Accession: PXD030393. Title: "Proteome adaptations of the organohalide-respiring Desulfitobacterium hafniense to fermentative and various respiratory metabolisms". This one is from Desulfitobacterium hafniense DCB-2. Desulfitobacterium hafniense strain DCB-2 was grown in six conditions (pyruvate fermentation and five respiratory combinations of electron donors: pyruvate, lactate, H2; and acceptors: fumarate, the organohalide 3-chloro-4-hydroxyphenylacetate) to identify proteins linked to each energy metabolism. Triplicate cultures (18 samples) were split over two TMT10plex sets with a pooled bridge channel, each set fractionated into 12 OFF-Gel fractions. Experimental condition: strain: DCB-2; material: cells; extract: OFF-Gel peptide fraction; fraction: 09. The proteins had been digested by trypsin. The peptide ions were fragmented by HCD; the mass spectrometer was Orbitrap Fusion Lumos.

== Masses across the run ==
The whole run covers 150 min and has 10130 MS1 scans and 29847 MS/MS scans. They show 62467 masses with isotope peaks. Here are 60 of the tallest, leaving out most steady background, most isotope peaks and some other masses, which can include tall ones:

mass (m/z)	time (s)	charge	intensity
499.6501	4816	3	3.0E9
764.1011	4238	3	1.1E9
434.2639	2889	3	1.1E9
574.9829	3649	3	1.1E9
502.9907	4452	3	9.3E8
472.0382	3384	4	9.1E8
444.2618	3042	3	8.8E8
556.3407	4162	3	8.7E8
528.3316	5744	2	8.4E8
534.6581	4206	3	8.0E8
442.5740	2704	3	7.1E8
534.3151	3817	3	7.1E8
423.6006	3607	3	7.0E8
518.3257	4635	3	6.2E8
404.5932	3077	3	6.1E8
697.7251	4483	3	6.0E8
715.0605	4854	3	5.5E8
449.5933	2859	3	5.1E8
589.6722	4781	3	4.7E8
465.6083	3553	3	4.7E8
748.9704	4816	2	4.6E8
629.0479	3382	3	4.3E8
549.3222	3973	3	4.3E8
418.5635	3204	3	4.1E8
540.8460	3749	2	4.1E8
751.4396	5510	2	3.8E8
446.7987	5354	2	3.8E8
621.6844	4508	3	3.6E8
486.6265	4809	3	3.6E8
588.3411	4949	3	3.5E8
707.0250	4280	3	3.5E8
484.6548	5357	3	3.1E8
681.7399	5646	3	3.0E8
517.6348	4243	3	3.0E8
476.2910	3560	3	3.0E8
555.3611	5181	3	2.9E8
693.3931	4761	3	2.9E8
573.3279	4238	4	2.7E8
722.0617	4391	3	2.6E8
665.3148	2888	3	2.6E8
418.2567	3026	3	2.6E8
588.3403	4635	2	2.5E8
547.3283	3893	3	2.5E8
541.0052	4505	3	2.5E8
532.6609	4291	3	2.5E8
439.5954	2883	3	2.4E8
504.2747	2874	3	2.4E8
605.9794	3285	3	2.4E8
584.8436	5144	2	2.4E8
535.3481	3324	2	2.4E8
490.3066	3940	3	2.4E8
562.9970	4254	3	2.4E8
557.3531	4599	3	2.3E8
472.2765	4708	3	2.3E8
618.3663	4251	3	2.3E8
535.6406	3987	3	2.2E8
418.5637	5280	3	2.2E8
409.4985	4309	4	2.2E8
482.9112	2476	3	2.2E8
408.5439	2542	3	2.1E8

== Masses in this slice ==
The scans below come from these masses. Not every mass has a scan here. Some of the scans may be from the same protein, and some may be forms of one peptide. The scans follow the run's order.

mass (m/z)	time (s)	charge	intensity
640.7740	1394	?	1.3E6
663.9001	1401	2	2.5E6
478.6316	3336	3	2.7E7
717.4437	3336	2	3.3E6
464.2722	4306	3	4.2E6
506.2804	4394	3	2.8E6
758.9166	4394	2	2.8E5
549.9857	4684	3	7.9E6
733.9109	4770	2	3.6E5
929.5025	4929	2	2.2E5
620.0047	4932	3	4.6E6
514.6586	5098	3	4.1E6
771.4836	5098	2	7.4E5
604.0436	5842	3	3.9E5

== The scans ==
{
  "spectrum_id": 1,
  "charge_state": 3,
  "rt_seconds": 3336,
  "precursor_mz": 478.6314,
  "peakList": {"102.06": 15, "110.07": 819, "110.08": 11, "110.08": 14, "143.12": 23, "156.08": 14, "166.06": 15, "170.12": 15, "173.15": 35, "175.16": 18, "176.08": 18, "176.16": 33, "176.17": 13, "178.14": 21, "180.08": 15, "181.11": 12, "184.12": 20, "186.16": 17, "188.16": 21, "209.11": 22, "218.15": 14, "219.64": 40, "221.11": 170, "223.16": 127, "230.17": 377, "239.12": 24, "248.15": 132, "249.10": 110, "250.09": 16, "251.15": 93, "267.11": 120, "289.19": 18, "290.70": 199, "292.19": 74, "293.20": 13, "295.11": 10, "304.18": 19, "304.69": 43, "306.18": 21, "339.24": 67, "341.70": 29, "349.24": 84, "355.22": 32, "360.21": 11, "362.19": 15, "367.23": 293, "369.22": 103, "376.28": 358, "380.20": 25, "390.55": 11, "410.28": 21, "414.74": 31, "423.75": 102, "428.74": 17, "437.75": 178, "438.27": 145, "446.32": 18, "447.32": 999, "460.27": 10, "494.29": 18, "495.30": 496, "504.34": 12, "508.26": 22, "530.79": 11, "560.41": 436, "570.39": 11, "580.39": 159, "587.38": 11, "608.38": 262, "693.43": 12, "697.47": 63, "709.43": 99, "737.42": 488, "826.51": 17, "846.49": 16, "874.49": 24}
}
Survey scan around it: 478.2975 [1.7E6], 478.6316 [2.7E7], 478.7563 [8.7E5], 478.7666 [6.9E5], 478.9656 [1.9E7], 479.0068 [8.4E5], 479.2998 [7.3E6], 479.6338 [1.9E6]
Peak annotations: 376.28 y1, 447.32 y2, 560.41 y3, 697.47 y4, 349.24 y4++, 826.51 y5, 367.23 b1, 184.12 b1++, 438.27 b2, 219.64 b2++, 495.30 b3, 248.15 b3++, 608.38 b4, 304.69 b4++, 737.42 b5, 369.22 b5++, 874.49 b6, 437.75 b6++, 494.29 b7++, 360.21 b5-H2O++, 428.74 b6-H2O++, 339.24 a1, 410.28 a2, 580.39 a4, 709.43 a5, 846.49 a6, 223.16 int HL-CO, 239.12 int EH-CO, 249.10 int EH-H2O, 251.15 int HL, 267.11 int EH, 362.19 int IEH-H2O, 380.20 int IEH, 102.06 Imm-E, 110.07 Imm-H, 230.17 whole tag
Peptide matches:
#1 (tmt)-HAGIEHLAK(tmt) | 99%

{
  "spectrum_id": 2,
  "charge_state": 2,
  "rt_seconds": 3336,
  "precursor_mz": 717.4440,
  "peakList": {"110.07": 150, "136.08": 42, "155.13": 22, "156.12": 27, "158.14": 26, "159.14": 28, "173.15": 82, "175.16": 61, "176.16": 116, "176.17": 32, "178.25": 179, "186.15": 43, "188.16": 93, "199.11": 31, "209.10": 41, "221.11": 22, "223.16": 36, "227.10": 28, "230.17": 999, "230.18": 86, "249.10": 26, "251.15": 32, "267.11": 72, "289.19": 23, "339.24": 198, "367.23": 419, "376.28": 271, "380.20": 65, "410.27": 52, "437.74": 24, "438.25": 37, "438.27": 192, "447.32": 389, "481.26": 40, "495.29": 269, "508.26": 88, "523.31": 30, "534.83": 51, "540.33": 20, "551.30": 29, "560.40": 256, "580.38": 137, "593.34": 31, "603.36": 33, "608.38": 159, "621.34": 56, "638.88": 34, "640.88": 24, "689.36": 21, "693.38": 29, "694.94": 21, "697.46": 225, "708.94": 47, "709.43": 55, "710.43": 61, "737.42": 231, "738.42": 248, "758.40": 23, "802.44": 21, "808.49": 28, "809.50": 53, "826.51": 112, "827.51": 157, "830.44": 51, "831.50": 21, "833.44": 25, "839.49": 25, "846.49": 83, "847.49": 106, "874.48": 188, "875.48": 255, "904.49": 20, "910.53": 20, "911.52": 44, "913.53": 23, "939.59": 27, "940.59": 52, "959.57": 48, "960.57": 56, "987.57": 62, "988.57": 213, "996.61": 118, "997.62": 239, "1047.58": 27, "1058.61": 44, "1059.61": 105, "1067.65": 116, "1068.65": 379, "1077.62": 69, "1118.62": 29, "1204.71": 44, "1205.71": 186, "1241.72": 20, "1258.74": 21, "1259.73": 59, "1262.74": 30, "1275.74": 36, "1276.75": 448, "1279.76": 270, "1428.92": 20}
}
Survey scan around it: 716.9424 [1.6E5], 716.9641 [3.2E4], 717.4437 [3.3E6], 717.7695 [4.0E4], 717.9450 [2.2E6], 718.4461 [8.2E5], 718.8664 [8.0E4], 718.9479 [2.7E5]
Same neutral mass as scan 1, in a different charge state and at about the same time. Shared peaks include that scan's b5, b6, b6++, y1, y2, y3, y4 and y5.
Peak annotations: 376.28 y1, 447.32 y2, 560.40 y3, 697.46 y4, 826.51 y5, 939.59 y6, 996.61 y7, 1067.65 y8, 367.23 b1, 438.27 b2, 495.29 b3, 608.38 b4, 737.42 b5, 874.48 b6, 437.74 b6++, 987.57 b7, 1058.61 b8, 339.24 a1, 410.27 a2, 580.38 a4, 709.43 a5, 846.49 a6, 959.57 a7, 380.20 int IEH, 110.07 Imm-H, 230.17 whole tag, 960.57 a7 iso1
Peptide matches:
#1 (tmt)-HAGIEHLAK(tmt) | 99%

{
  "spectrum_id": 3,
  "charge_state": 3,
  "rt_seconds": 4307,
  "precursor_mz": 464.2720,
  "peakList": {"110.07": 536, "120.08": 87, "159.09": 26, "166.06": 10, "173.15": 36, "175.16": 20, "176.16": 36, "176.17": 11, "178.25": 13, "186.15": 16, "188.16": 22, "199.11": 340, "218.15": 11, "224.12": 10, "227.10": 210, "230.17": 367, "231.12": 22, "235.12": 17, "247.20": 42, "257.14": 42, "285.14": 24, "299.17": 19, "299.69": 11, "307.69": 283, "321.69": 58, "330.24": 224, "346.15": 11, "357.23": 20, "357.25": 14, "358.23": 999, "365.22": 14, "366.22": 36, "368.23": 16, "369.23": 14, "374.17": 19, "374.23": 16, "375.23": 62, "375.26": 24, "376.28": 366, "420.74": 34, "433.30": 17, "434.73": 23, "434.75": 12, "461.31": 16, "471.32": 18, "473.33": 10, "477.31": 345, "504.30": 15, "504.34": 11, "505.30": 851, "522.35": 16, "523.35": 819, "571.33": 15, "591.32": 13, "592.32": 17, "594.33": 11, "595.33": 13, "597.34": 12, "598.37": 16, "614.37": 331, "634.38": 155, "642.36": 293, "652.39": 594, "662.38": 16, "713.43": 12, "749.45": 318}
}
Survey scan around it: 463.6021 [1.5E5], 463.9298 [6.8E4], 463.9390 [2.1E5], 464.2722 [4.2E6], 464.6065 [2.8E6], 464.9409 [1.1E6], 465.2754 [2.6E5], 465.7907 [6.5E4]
Peak annotations: 376.28 y1, 523.35 y2, 652.39 y3, 749.45 y4, 375.23 y4++, 358.23 b1, 505.30 b2, 642.36 b3, 321.69 b3++, 434.73 b5++, 634.38 y3-H2O, 366.22 y4-H2O++, 434.75 y5-H2O++, 330.24 a1, 477.31 a2, 614.37 a3, 199.11 int PE-CO, 227.10 int PE, 235.12 int HP, 257.14 int FH-CO, 285.14 int FH, 374.17 int PEF, 110.07 Imm-H, 120.08 Imm-F, 230.17 whole tag
Peptide matches:
#1 (tmt)-QFHPEFK(tmt) | 99%

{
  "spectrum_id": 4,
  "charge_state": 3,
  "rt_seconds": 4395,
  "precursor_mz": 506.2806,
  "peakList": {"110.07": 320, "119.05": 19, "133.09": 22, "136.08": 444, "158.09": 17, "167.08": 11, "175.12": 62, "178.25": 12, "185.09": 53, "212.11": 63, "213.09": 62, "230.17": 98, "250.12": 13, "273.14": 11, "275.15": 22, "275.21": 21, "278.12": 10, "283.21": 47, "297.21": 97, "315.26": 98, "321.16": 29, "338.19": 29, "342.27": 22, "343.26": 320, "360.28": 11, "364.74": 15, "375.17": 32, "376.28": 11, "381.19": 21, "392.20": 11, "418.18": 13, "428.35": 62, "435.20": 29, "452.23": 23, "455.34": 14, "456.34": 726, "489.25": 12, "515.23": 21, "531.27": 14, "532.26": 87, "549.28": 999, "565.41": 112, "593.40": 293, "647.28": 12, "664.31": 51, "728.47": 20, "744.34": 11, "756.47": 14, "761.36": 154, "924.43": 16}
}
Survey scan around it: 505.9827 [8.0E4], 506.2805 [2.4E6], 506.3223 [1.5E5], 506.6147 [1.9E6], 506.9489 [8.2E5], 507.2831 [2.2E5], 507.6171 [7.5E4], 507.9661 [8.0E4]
Peak annotations: 175.12 y1, 338.19 y2, 452.23 y3, 549.28 y4, 275.15 y4++, 664.31 y5, 761.36 y6, 381.19 y6++, 924.43 y7, 392.20 y9+++, 343.26 b1, 456.34 b2, 593.40 b3, 297.21 b3++, 756.47 b4, 158.09 y1-NH3, 321.16 y2-NH3, 435.20 y3-NH3, 531.27 y4-H2O, 532.26 y4-NH3, 647.28 y5-NH3, 744.34 y6-NH3, 315.26 a1, 428.35 a2, 565.41 a3, 728.47 a4, 185.09 int PD-CO, 212.11 int PN, 213.09 int PD, 250.12 int NY-CO, 278.12 int NY, 375.17 int PNY, 110.07 Imm-H, 136.08 Imm-Y, 230.17 whole tag
Peptide matches:
#1 (tmt)-IIHYPDPNYR | 99%

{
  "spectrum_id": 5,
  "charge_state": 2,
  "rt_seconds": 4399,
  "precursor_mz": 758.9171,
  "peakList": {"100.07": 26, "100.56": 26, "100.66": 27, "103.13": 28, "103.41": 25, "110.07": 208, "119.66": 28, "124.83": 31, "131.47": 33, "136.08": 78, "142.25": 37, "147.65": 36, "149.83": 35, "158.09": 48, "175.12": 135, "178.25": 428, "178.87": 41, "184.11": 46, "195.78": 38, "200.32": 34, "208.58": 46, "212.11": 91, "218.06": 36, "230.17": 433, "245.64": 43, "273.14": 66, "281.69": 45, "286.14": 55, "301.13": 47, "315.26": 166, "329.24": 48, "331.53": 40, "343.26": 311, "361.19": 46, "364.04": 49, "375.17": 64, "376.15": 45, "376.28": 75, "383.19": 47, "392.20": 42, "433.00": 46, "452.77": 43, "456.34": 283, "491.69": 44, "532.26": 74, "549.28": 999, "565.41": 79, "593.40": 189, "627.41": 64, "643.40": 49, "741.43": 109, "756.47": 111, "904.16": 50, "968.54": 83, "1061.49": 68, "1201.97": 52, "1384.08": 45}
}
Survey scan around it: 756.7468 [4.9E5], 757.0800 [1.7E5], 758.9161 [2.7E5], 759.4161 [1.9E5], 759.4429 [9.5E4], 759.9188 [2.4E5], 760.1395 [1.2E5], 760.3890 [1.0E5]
Same neutral mass as scan 4, at another charge and at about the same time. Recurring here: scan 4's b1, b2, b3, b4, y1 and y4.
Peak annotations: 175.12 y1, 549.28 y4, 1061.49 y8, 343.26 b1, 456.34 b2, 593.40 b3, 756.47 b4, 968.54 b6, 158.09 y1-NH3, 532.26 y4-NH3, 315.26 a1, 565.41 a3, 184.11 int PN-CO, 212.11 int PN, 273.14 int HY-CO, 301.13 int HY, 375.17 int PNY, 376.15 int YPD, 110.07 Imm-H, 136.08 Imm-Y, 230.17 whole tag
Peptide matches:
#1 (tmt)-IIHYPDPNYR | 99%

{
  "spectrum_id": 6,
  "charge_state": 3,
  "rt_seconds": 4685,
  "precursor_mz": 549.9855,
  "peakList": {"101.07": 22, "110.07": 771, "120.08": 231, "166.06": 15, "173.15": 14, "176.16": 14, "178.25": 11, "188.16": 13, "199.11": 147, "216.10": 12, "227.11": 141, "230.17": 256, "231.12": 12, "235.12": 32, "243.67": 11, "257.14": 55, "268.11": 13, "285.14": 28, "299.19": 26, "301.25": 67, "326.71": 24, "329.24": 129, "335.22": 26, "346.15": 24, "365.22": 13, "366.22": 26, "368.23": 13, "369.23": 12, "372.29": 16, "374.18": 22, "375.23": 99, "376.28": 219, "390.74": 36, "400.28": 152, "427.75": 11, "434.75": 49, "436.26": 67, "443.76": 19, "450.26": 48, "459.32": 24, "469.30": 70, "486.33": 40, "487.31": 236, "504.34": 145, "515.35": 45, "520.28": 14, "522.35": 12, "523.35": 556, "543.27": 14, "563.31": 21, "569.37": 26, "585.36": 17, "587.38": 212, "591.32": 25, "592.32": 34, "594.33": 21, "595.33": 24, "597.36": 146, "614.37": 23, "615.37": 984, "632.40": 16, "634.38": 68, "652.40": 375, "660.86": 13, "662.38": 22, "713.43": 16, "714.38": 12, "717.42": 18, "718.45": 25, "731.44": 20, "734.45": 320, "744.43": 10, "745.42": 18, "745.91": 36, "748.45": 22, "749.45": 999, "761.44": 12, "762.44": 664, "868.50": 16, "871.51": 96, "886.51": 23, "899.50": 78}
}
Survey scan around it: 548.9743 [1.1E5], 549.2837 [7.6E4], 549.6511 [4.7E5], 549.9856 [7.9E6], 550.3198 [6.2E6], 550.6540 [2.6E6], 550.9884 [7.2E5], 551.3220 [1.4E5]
Against scan 3, the neutral mass is about 257.14 Da heavier. The peaks in common include scan 3's y1, y2, y3, y4 and y4++. Shifted by that mass, divided by the ion's charge: scan 3's b1 to 615.37 (b4 here), b2 to 762.44 (b5 here), b3 to 899.50 (b6 here), b3++ to 450.26 (b6++ here), b5++ to 563.31 (b8++ here).
Peak annotations: 376.28 y1, 523.35 y2, 652.40 y3, 749.45 y4, 375.23 y4++, 886.51 y5, 443.76 y5++, 329.24 b1, 400.28 b2, 487.31 b3, 615.37 b4, 762.44 b5, 899.50 b6, 450.26 b6++, 563.31 b8++, 634.38 y3-H2O, 731.44 y4-H2O, 366.22 y4-H2O++, 868.50 y5-H2O, 434.75 y5-H2O++, 469.30 b3-H2O, 597.36 b4-H2O, 744.43 b5-H2O, 745.42 b5-NH3, 301.25 a1, 372.29 a2, 459.32 a3, 587.38 a4, 734.45 a5, 871.51 a6, 199.11 int PE-CO, 216.10 int SQ, 227.11 int PE, 235.12 int HP, 257.14 int FH-CO, 285.14 int FH, 374.18 int PEF, 101.07 Imm-Q, 110.07 Imm-H, 120.08 Imm-F, 230.17 whole tag
Peptide matches:
#1 (tmt)-VASQFHPEFK(tmt) | 99%

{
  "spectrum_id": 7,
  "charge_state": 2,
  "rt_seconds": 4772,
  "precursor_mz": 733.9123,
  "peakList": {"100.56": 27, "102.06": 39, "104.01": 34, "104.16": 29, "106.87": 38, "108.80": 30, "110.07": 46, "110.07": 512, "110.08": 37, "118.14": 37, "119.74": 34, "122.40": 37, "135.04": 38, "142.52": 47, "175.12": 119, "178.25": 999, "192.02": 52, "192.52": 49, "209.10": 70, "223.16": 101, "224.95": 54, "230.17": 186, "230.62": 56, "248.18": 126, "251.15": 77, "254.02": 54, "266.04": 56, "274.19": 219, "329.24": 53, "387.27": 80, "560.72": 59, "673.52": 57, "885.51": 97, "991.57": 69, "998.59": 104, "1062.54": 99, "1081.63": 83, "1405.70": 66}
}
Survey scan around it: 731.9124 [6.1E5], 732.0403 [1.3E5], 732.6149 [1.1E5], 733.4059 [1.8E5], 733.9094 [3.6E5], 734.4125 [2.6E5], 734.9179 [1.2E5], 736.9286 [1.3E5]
Peak annotations: none made
Peptide matches: no peptide assigned

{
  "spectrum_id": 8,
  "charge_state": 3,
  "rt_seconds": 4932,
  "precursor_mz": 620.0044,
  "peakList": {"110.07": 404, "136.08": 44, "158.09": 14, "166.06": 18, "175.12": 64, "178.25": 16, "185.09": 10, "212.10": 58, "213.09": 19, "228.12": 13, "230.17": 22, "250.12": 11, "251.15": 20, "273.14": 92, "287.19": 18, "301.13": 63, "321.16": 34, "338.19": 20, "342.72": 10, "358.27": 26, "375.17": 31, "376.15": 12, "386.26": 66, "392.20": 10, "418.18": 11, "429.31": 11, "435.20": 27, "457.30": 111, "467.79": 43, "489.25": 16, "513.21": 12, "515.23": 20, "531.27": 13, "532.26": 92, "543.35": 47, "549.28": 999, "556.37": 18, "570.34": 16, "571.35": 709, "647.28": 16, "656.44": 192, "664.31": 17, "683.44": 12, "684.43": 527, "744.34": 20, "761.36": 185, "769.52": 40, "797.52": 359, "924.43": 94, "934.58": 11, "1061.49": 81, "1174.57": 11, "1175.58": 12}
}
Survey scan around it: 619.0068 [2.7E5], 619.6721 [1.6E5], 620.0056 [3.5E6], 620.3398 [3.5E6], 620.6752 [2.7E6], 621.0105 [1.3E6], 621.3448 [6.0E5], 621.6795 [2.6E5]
Relative to scan 4, this peptide measures about 341.17 Da heavier. Shared peaks include scan 4's y1, y2, y4, y5, y6 and y7. Shifted by that mass, divided by the ion's charge: that scan's b1 to 684.43 (b5 here), b2 to 797.52 (b6 here), b3 to 934.58 (b7 here), b3++ to 467.79 (b7++ here).
Peak annotations: 175.12 y1, 338.19 y2, 549.28 y4, 664.31 y5, 761.36 y6, 924.43 y7, 1061.49 y8, 1174.57 y9, 287.19 b1, 386.26 b2, 457.30 b3, 571.35 b4, 684.43 b5, 797.52 b6, 934.58 b7, 467.79 b7++, 158.09 y1-NH3, 321.16 y2-NH3, 435.20 y3-NH3, 531.27 y4-H2O, 532.26 y4-NH3, 647.28 y5-NH3, 744.34 y6-NH3, 358.27 a2, 429.31 a3, 543.35 a4, 656.44 a5, 769.52 a6, 185.09 int PD-CO, 212.10 int PN, 213.09 int PD, 251.15 int IH, 273.14 int HY-CO, 301.13 int HY, 375.17 int PNY, 376.15 int YPD, 513.21 int HYPD, 110.07 Imm-H, 136.08 Imm-Y, 230.17 whole tag, 1175.58 y9 iso1
Peptide matches:
#1 (tmt)-GVANIIHYPDPNYR | 99%

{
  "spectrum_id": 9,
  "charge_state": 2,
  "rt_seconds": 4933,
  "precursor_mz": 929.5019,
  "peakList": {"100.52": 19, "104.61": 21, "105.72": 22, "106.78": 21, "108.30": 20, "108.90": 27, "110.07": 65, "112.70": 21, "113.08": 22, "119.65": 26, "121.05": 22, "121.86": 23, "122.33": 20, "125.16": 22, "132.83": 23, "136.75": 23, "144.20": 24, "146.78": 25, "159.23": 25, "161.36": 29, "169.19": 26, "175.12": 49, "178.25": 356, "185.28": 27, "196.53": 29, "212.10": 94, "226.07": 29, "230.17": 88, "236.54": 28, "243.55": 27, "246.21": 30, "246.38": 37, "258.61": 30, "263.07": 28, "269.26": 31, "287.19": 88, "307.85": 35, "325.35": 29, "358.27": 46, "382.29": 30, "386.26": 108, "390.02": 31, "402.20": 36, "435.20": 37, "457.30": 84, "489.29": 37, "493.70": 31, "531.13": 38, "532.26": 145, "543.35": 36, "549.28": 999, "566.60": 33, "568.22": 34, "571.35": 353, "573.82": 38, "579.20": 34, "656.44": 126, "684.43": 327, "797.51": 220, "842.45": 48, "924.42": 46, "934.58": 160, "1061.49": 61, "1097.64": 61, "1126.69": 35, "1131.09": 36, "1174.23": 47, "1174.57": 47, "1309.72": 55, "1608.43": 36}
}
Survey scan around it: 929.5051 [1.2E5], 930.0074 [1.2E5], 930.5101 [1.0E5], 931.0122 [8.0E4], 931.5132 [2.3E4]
The same neutral mass as scan 8, at another charge and at about the same time. The peaks in common include scan 8's b5, b6, b7, y1, y4, y7, y8 and y9.
Peak annotations: 175.12 y1, 549.28 y4, 924.42 y7, 1061.49 y8, 1174.57 y9, 287.19 b1, 386.26 b2, 457.30 b3, 571.35 b4, 684.43 b5, 797.51 b6, 934.58 b7, 1097.64 b8, 1309.72 b10, 842.45 b13++, 435.20 y3-NH3, 532.26 y4-NH3, 358.27 a2, 543.35 a4, 656.44 a5, 212.10 int PN, 110.07 Imm-H, 230.17 whole tag
Peptide matches:
#1 (tmt)-GVANIIHYPDPNYR | 99%

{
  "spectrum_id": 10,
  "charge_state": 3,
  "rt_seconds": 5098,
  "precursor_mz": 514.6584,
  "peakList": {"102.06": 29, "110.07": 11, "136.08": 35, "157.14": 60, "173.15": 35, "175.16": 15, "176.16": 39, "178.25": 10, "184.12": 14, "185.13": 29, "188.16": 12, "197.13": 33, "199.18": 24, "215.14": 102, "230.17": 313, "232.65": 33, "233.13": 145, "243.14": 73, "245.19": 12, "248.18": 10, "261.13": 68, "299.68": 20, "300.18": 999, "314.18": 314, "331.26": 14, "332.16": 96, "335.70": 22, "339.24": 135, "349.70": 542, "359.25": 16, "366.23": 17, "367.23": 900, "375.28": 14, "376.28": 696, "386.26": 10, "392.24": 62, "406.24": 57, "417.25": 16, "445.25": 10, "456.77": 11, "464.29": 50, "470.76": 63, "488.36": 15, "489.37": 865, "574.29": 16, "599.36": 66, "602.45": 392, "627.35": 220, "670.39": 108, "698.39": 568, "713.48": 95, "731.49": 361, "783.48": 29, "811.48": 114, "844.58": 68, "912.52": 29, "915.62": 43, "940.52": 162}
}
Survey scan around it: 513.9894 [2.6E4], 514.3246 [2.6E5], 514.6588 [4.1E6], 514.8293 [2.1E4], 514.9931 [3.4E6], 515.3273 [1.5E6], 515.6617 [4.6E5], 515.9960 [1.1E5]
Peak annotations: 376.28 y1, 489.37 y2, 245.19 y2++, 602.45 y3, 731.49 y4, 844.58 y5, 915.62 y6, 367.23 b1, 184.12 b1++, 464.29 b2, 232.65 b2++, 627.35 b3, 314.18 b3++, 698.39 b4, 349.70 b4++, 811.48 b5, 406.24 b5++, 940.52 b6, 470.76 b6++, 359.25 y1-NH3, 713.48 y4-H2O, 339.24 a1, 599.36 a3, 670.39 a4, 783.48 a5, 912.52 a6, 157.14 int AI-CO, 185.13 int AI, 215.14 int IE-CO, 233.13 int PY-CO, 243.14 int IE, 261.13 int PY, 332.16 int PYA, 445.25 int PYAI, 574.29 int PYAIE, 102.06 Imm-E, 110.07 Imm-H, 136.08 Imm-Y, 230.17 whole tag
Peptide matches:
#1 (tmt)-HPYAIEILK(tmt) | 99%

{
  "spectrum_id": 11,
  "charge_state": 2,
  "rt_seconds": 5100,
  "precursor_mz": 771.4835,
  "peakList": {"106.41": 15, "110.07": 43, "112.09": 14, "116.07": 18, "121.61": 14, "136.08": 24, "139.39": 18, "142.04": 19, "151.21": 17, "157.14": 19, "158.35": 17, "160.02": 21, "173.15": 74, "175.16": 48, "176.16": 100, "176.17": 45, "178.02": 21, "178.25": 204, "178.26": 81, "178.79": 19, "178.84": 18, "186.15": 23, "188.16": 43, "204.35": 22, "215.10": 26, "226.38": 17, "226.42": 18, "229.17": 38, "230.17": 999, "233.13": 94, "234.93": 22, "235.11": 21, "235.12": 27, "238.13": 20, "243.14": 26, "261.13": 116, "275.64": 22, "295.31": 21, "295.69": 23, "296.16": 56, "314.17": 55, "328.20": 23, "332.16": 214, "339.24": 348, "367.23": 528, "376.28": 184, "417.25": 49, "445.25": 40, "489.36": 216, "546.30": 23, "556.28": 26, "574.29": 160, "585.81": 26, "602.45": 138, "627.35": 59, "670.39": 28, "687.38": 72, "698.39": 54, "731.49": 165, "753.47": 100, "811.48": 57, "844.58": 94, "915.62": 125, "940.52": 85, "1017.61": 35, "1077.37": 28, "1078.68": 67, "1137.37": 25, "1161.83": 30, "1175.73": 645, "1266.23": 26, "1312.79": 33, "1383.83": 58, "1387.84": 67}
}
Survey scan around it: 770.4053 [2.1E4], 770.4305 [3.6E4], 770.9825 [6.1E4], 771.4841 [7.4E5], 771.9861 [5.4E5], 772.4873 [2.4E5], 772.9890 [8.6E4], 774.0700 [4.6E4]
Same neutral mass as scan 10, in a different charge state and at about the same time. Recurring here: that scan's b5, b6, y1, y2, y3, y4, y5 and y6.
Peak annotations: 376.28 y1, 489.36 y2, 602.45 y3, 731.49 y4, 844.58 y5, 915.62 y6, 1078.68 y7, 1175.73 y8, 367.23 b1, 627.35 b3, 698.39 b4, 811.48 b5, 940.52 b6, 339.24 a1, 670.39 a4, 233.13 int PY-CO, 235.11 int YA, 243.14 int IE, 261.13 int PY, 296.16 int AIE-H2O, 314.17 int AIE, 332.16 int PYA, 445.25 int PYAI, 574.29 int PYAIE, 687.38 int PYAIEI, 110.07 Imm-H, 136.08 Imm-Y, 230.17 whole tag
Peptide matches:
#1 (tmt)-HPYAIEILK(tmt) | 99%

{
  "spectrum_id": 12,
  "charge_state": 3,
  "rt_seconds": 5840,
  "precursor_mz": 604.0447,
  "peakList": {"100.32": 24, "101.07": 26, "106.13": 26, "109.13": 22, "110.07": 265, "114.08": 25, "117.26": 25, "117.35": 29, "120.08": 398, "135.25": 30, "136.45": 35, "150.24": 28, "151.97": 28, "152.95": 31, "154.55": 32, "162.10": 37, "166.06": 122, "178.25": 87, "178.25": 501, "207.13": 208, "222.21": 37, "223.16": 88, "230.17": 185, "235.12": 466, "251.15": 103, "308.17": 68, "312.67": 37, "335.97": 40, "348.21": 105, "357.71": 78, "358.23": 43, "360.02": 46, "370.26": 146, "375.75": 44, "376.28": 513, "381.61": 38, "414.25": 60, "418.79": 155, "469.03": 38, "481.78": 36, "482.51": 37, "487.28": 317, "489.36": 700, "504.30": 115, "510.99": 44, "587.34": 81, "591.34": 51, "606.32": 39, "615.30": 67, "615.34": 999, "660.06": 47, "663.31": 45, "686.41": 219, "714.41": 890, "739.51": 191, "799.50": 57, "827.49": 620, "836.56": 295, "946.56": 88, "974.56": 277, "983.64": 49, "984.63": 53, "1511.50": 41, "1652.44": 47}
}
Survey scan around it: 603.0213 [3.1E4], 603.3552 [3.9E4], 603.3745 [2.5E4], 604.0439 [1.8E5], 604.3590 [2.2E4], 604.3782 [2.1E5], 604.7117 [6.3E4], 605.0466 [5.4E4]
Peak annotations: 376.28 y1, 489.36 y2, 739.51 y4, 370.26 y4++, 836.56 y5, 418.79 y5++, 983.64 y6, 358.23 b2, 487.28 b3, 615.34 b4, 714.41 b5, 827.49 b6, 974.56 b7, 587.34 a4, 686.41 a5, 799.50 a6, 946.56 a7, 207.13 int PH-CO, 223.16 int HL-CO, 235.12 int PH, 251.15 int HL, 348.21 int PHL, 101.07 Imm-Q, 110.07 Imm-H, 120.08 Imm-F, 230.17 whole tag, 984.63 y6 iso1
Peptide matches:
#1 (tmt)-GAEQVLFPHLIK(tmt) | 99%

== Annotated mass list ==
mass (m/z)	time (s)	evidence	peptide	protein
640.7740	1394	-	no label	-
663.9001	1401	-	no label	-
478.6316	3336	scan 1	(tmt)-HAGIEHLAK(tmt)	pyrG
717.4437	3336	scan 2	(tmt)-HAGIEHLAK(tmt)	pyrG
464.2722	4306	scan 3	(tmt)-QFHPEFK(tmt)	pyrG
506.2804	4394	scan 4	(tmt)-IIHYPDPNYR	Aminotransferase (B8G247)
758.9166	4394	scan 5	(tmt)-IIHYPDPNYR	Aminotransferase (B8G247)
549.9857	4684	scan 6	(tmt)-VASQFHPEFK(tmt)	pyrG
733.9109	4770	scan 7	no label	-
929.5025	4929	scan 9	(tmt)-GVANIIHYPDPNYR	Aminotransferase (B8G247)
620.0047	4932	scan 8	(tmt)-GVANIIHYPDPNYR	Aminotransferase (B8G247)
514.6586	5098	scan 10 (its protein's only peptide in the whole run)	(tmt)-HPYAIEILK(tmt)	Methyltransferase domain-containing protein (B8FUJ4) (rests on one peptide)
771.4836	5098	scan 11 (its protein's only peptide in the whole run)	(tmt)-HPYAIEILK(tmt)	Methyltransferase domain-containing protein (B8FUJ4) (rests on one peptide)
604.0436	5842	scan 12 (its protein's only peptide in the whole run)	(tmt)-GAEQVLFPHLIK(tmt)	tnaA (rests on one peptide)

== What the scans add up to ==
- Scans 1, 2, 3 and 6: 3 peptides of CTP synthase (pyrG, Q24MK9). These scans cover residues 315-323 and 502-511 of its 532 residues.
- Scans 4, 5, 8 and 9: 2 peptides of Aminotransferase (Dhaf_1309, B8G247). These scans cover residues 41-54 of its 378 residues.